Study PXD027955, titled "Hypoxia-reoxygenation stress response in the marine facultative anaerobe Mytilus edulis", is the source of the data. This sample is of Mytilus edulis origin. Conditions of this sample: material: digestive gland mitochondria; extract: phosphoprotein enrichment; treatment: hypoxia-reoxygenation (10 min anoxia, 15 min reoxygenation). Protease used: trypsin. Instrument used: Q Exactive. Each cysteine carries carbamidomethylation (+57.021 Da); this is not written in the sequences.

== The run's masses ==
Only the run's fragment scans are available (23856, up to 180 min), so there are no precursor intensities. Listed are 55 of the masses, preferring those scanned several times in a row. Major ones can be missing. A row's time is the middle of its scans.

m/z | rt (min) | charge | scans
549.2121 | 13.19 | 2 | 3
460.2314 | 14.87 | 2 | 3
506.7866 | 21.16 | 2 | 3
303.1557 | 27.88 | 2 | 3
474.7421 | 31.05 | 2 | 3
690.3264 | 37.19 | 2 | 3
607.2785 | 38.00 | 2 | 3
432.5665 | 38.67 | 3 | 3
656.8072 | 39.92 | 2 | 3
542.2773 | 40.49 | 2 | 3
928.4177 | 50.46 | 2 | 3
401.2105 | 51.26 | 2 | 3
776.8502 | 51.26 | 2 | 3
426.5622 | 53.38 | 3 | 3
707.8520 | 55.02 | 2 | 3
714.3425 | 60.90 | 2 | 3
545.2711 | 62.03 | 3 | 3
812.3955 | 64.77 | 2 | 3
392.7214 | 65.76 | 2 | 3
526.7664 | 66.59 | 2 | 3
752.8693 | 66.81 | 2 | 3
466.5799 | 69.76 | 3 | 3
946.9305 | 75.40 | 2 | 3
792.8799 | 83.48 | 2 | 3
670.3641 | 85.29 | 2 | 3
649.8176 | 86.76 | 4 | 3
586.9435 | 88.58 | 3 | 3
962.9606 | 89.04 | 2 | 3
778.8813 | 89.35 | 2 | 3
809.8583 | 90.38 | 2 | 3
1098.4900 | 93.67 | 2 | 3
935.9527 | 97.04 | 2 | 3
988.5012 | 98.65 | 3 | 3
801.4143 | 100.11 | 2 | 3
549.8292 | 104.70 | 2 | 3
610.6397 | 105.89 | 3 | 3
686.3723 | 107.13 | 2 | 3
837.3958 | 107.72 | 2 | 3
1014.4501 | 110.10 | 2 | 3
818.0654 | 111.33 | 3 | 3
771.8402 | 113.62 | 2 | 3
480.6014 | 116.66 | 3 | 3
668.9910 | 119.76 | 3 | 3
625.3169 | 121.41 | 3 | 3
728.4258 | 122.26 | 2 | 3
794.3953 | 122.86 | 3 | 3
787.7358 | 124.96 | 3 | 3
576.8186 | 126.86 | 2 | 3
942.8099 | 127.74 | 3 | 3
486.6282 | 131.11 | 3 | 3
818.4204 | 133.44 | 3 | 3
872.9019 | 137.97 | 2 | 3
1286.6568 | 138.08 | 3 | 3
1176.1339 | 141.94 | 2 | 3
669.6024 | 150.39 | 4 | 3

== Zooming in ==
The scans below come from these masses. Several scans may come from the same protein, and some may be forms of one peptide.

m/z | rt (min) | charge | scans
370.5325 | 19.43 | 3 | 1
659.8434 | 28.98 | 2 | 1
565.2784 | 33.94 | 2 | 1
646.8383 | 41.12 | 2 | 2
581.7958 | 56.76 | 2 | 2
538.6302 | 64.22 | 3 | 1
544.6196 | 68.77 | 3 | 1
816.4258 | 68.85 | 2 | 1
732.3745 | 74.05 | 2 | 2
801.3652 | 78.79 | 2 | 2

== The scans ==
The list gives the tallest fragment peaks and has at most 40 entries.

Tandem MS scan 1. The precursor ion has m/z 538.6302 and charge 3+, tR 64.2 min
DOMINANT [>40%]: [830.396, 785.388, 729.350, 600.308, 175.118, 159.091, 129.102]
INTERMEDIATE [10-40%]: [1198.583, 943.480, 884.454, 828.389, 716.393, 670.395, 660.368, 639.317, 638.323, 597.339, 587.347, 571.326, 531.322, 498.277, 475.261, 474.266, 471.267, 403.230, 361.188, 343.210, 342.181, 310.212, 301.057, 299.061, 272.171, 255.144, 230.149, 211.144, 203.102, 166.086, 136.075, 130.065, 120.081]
Peptide call: TKMPLVITEEQAPR selected as M+1
Conf.: 0.99
Ion assignments:
m/z 175.118: y1
m/z 211.144: int PL
m/z 230.149: b2
m/z 255.144: y2-NH3
m/z 272.171: y2
m/z 310.212: int PLV
m/z 342.181: int MPL
m/z 343.210: y3
m/z 361.188: b3
m/z 471.267: y4
m/z 498.277: b9-H2O++
m/z 571.326: b5
m/z 600.308: y5
m/z 670.395: b6
m/z 729.350: y6
m/z 830.396: y7
m/z 943.480: y8

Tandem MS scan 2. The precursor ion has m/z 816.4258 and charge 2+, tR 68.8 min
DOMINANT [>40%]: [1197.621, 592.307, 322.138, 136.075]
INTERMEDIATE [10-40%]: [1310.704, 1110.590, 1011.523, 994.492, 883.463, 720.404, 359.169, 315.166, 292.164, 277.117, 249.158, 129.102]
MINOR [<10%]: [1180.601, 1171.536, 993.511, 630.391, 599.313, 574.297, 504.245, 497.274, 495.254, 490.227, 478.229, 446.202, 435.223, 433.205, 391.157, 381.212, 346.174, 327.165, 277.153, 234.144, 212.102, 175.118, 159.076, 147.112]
Peptide call: SAYLSVQYKPNFSK
Conf.: 0.99
Ion assignments:
m/z 129.102: y1-H2O
m/z 136.075: imm Y
m/z 147.112: y1
m/z 159.076: b2
m/z 212.102: int PN
m/z 234.144: y2
m/z 249.158: int YL-CO
m/z 277.153: int YL
m/z 292.164: int YK
m/z 315.166: int SVQ
m/z 322.138: b3
m/z 359.169: int PNF
m/z 381.212: y3
m/z 435.223: b4
m/z 446.202: int PNFS
m/z 478.229: y4-NH3
m/z 495.254: y4
m/z 504.245: b5-H2O
m/z 574.297: y5-H2O
m/z 592.307: y5
m/z 599.313: y10++
m/z 720.404: y6
m/z 883.463: y7
m/z 993.511: y8-H2O
m/z 994.492: y8-NH3
m/z 1011.523: y8
m/z 1110.590: y9
m/z 1180.601: y10-NH3
m/z 1197.621: y10
m/z 1310.704: y11

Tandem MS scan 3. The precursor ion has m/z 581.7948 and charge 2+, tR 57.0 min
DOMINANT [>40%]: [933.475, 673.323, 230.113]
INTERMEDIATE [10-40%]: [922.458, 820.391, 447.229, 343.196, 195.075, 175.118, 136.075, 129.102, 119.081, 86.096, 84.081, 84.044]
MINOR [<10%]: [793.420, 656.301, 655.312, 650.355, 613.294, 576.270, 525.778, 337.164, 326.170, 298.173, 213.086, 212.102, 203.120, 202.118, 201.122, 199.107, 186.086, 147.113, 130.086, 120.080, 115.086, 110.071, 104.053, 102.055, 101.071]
Peptide call: TQLFPEGGSAR
Conf.: 0.99
Ion assignments:
m/z 84.044: imm E-H2O
m/z 86.096: imm L/I
m/z 101.071: imm Q
m/z 102.055: imm E
m/z 120.080: imm F
m/z 175.118: y1
m/z 202.118: a2
m/z 212.102: b2-H2O
m/z 213.086: b2-NH3
m/z 230.113: b2
m/z 326.170: b3-NH3
m/z 337.164: y7++
m/z 343.196: b3
m/z 447.229: y5
m/z 576.270: y6
m/z 655.312: y7-H2O
m/z 656.301: y7-NH3
m/z 673.323: y7
m/z 820.391: y8
m/z 933.475: y9

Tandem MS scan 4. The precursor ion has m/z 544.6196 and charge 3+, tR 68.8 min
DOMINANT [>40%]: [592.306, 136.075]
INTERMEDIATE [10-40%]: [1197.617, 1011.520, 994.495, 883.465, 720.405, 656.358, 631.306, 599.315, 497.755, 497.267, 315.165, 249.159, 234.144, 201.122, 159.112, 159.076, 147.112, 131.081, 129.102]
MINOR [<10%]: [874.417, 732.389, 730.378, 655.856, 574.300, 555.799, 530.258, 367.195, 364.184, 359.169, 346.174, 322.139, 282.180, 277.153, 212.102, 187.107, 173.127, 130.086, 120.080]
Same neutral mass as scan 2, at another charge and at about the same time. Recurring here: scan 2's y1, y2, y5, y6, y7, y8, y10 and y10++.
Peptide call: SAYLSVQYKPNFSK
Conf.: 0.99
Ion assignments:
m/z 120.080: imm F
m/z 129.102: y1-H2O
m/z 130.086: y1-NH3
m/z 131.081: a2
m/z 136.075: imm Y
m/z 147.112: y1
m/z 159.076: b2
m/z 159.112: int SV-CO
m/z 173.127: int LS-CO
m/z 187.107: int SV
m/z 201.122: int LS
m/z 212.102: int PN
m/z 234.144: y2
m/z 249.159: int YL-CO
m/z 277.153: int YL
m/z 315.165: int SVQ
m/z 322.139: b3
m/z 359.169: int PNF
m/z 364.184: y3-NH3
m/z 497.755: y8-NH3++
m/z 555.799: y9++
m/z 574.300: y5-H2O
m/z 592.306: y5
m/z 599.315: y10++
m/z 655.856: y11++
m/z 656.358: y11++ isotope
m/z 720.405: y6
m/z 883.465: y7
m/z 994.495: y8-NH3
m/z 1011.520: y8
m/z 1197.617: y10

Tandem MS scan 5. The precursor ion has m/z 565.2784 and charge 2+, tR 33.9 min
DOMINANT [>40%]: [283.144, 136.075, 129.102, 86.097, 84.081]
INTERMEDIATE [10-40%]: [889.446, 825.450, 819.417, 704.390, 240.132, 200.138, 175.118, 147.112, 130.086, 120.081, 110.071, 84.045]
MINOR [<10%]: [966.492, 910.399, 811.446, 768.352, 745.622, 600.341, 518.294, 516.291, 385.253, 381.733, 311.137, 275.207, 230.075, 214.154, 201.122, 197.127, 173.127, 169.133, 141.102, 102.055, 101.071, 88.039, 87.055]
Peptide call: YFDSVDQKK
Conf.: 0.99
Ion assignments:
m/z 84.045: imm Q-NH3
m/z 84.081: imm K-NH3
m/z 88.039: imm D
m/z 101.071: imm Q
m/z 120.081: imm F
m/z 129.102: y1-H2O
m/z 130.086: y1-NH3
m/z 136.075: imm Y
m/z 147.112: y1
m/z 275.207: y2
m/z 283.144: a2
m/z 311.137: b2
m/z 385.253: y3-H2O
m/z 518.294: y4
m/z 600.341: y5-NH3
m/z 704.390: y6
m/z 819.417: y7
m/z 966.492: y8

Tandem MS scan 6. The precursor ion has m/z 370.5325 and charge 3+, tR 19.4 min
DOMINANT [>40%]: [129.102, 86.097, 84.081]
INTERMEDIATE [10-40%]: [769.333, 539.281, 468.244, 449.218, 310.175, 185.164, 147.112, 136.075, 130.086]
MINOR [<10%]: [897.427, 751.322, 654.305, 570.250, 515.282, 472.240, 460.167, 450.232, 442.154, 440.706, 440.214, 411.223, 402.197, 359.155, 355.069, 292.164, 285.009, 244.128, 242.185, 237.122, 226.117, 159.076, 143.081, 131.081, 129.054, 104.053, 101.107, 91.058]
Peptide call: VIKDDAGTYK
Conf.: 0.99
Ion assignments:
m/z 84.081: imm K-NH3
m/z 86.097: imm L/I
m/z 101.107: imm K
m/z 129.102: y1-H2O
m/z 130.086: y1-NH3
m/z 131.081: int GT-CO
m/z 136.075: imm Y
m/z 147.112: y1
m/z 159.076: int GT
m/z 185.164: a2
m/z 242.185: int IK
m/z 244.128: int KD
m/z 292.164: y2-H2O
m/z 310.175: y2
m/z 359.155: int KDD
m/z 411.223: y3
m/z 440.214: y8-H2O++
m/z 440.706: y8-NH3++
m/z 449.218: y8++
m/z 450.232: y4-H2O
m/z 468.244: y4
m/z 472.240: int IKDD
m/z 539.281: y5
m/z 654.305: y6
m/z 751.322: y7-H2O
m/z 769.333: y7
m/z 897.427: y8

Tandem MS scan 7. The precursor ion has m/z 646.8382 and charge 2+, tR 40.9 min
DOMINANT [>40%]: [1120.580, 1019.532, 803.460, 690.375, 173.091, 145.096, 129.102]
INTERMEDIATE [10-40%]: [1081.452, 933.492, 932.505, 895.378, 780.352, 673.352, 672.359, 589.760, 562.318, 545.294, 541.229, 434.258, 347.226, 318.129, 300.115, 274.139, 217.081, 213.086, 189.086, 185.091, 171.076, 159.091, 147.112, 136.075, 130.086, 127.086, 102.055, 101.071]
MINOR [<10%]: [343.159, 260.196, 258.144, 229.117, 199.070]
Peptide call: TATSELQQSSLK
Conf.: 0.99
Ion assignments:
m/z 101.071: imm Q
m/z 102.055: imm E
m/z 129.102: y1-H2O
m/z 130.086: y1-NH3
m/z 145.096: a2
m/z 147.112: y1
m/z 171.076: int TS-H2O
m/z 173.091: b2
m/z 189.086: int TS
m/z 199.070: int SE-H2O
m/z 217.081: int SE
m/z 260.196: y2
m/z 274.139: b3
m/z 300.115: int TSE-H2O
m/z 318.129: int TSE
m/z 343.159: b4-H2O
m/z 347.226: y3
m/z 434.258: y4
m/z 545.294: y5-NH3
m/z 562.318: y5
m/z 672.359: y6-H2O
m/z 673.352: y6-NH3
m/z 690.375: y6
m/z 803.460: y7
m/z 932.505: y8
m/z 1019.532: y9
m/z 1120.580: y10

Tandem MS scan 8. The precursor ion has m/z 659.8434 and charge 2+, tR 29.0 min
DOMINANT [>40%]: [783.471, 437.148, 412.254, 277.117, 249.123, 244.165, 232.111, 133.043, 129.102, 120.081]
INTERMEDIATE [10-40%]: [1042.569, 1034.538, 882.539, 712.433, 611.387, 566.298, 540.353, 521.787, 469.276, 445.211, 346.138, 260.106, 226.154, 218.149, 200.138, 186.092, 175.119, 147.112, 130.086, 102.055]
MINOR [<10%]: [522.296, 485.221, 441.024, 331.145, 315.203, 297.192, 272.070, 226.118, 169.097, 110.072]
Peptide call: FECVATAKPAPK
Conf.: 0.99
Ion assignments:
m/z 102.055: imm E
m/z 120.081: imm F
m/z 129.102: y1-H2O
m/z 130.086: y1-NH3
m/z 133.043: imm C(cam)
m/z 147.112: y1
m/z 169.097: int PA
m/z 200.138: int AK
m/z 226.154: y2-H2O
m/z 232.111: int CV-CO
m/z 244.165: y2
m/z 249.123: a2
m/z 260.106: int CV
m/z 277.117: b2
m/z 297.192: y3-H2O
m/z 315.203: y3
m/z 331.145: int CVA
m/z 412.254: y4
m/z 437.148: b3
m/z 445.211: b8-H2O++
m/z 521.787: y10++
m/z 540.353: y5
m/z 611.387: y6
m/z 712.433: y7
m/z 783.471: y8
m/z 882.539: y9
m/z 1042.569: y10

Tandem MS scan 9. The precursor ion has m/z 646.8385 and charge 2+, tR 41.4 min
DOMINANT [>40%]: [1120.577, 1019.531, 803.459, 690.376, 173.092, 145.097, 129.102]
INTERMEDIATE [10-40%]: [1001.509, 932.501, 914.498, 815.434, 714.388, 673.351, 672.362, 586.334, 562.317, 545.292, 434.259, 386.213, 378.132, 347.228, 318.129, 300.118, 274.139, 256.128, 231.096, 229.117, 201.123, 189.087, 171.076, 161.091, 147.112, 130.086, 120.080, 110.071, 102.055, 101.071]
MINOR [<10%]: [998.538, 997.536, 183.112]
Same precursor as scan 7. The peaks in common include that scan's y3, y4, y5, y6, y7, y8, y9 and y10.
Peptide call: TATSELQQSSLK
Conf.: 0.99
Ion assignments:
m/z 101.071: imm Q
m/z 102.055: imm E
m/z 129.102: y1-H2O
m/z 130.086: y1-NH3
m/z 145.097: a2
m/z 147.112: y1
m/z 161.091: int TS-CO
m/z 171.076: int TS-H2O
m/z 173.092: b2
m/z 183.112: int SL-H2O
m/z 189.087: int TS
m/z 201.123: int SL
m/z 256.128: b3-H2O
m/z 274.139: b3
m/z 300.118: int TSE-H2O
m/z 318.129: int TSE
m/z 347.228: y3
m/z 434.259: y4
m/z 545.292: y5-NH3
m/z 562.317: y5
m/z 672.362: y6-H2O
m/z 673.351: y6-NH3
m/z 690.376: y6
m/z 803.459: y7
m/z 914.498: y8-H2O
m/z 932.501: y8
m/z 1019.531: y9
m/z 1120.577: y10

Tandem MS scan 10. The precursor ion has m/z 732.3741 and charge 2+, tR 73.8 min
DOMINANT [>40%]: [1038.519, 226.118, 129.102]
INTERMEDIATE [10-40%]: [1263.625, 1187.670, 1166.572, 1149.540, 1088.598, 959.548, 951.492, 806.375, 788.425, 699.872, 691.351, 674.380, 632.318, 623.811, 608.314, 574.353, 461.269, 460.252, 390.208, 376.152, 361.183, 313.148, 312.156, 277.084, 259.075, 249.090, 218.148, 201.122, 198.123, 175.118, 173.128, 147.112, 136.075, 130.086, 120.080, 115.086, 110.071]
Peptide call: M[Oxidation]EVEGSLQISNLK
Conf.: 0.98
Ion assignments:
m/z 129.102: y1-H2O
m/z 130.086: y1-NH3
m/z 147.112: y1
m/z 249.090: a2
m/z 259.075: b2-H2O
m/z 277.084: b2
m/z 312.156: b3-CH4SO
m/z 376.152: b3
m/z 461.269: y4
m/z 574.353: y5
m/z 959.548: y9
m/z 1088.598: y10
Probably co-isolated: SLPQSYNTLVGER, charge 2, m/z 732.37; its peaks: y1 175.118, b2 201.122, y3 361.183, y4 460.252, y6 674.380, y7 788.425, y8 951.492, y9 1038.519, y10 1166.572, y11 1263.625

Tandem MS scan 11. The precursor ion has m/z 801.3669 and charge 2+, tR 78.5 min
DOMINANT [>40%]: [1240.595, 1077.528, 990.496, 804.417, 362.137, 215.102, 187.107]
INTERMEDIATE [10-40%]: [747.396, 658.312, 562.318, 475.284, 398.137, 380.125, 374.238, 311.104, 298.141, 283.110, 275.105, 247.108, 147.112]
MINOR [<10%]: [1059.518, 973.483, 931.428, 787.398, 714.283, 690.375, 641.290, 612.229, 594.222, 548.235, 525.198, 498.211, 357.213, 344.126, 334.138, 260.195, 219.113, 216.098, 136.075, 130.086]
Peptide call: DVM[Oxidation]YSWGGQSTNIK
Conf.: 0.99
Ion assignments:
m/z 130.086: y1-NH3
m/z 136.075: imm Y
m/z 147.112: y1
m/z 187.107: a2
m/z 215.102: b2
m/z 216.098: int QS
m/z 247.108: int VM[Oxidation]
m/z 260.195: y2
m/z 283.110: int M[Oxidation]Y-CO
m/z 298.141: b3-CH4SO
m/z 311.104: int M[Oxidation]Y
m/z 334.138: a3
m/z 344.126: b3-H2O
m/z 357.213: y3-NH3
m/z 362.137: b3
m/z 374.238: y3
m/z 380.125: int M[Oxidation]YS-H2O
m/z 398.137: int M[Oxidation]YS
m/z 475.284: y4
m/z 525.198: b4
m/z 548.235: b5-CH4SO
m/z 562.318: y5
m/z 594.222: b5-H2O
m/z 612.229: b5
m/z 690.375: y6
m/z 747.396: y7
m/z 787.398: y8-NH3
m/z 804.417: y8
m/z 990.496: y9
m/z 1059.518: y10-H2O
m/z 1077.528: y10
m/z 1240.595: y11

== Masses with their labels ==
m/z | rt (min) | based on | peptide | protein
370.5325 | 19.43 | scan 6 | VIKDDAGTYK | NCAM (A0A8S3QLI7)
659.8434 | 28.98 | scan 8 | FECVATAKPAPK | NCAM (A0A8S3QLI7)
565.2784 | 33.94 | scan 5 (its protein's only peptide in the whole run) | YFDSVDQKK | AADAC (A0A8S3VJB7) (rests on one peptide)
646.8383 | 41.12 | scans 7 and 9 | TATSELQQSSLK | DnaK (A0A8S3T4L3)
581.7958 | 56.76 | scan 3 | TQLFPEGGSAR | NCAM (A0A8S3QLI7)
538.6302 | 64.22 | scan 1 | TKMPLVITEEQAPR selected as M+1 | NCAM (A0A8S3QLI7)
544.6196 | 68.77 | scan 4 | SAYLSVQYKPNFSK | NCAM (A0A8S3QLI7)
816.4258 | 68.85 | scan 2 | SAYLSVQYKPNFSK | NCAM (A0A8S3QLI7)
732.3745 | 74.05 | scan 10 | M[Oxidation]EVEGSLQISNLK | NCAM (A0A8S3QLI7)
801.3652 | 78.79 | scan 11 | DVM[Oxidation]YSWGGQSTNIK | NCAM (A0A8S3QLI7)

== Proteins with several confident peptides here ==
- Scans 1, 2, 3, 4, 6, 8, 10 and 11: 7 peptides of NCAM (MEDL_9544, A0A8S3QLI7). These scans cover residues 109-133, 223-234, 265-274, 359-371, 392-405 and 409-422 of its 566 residues.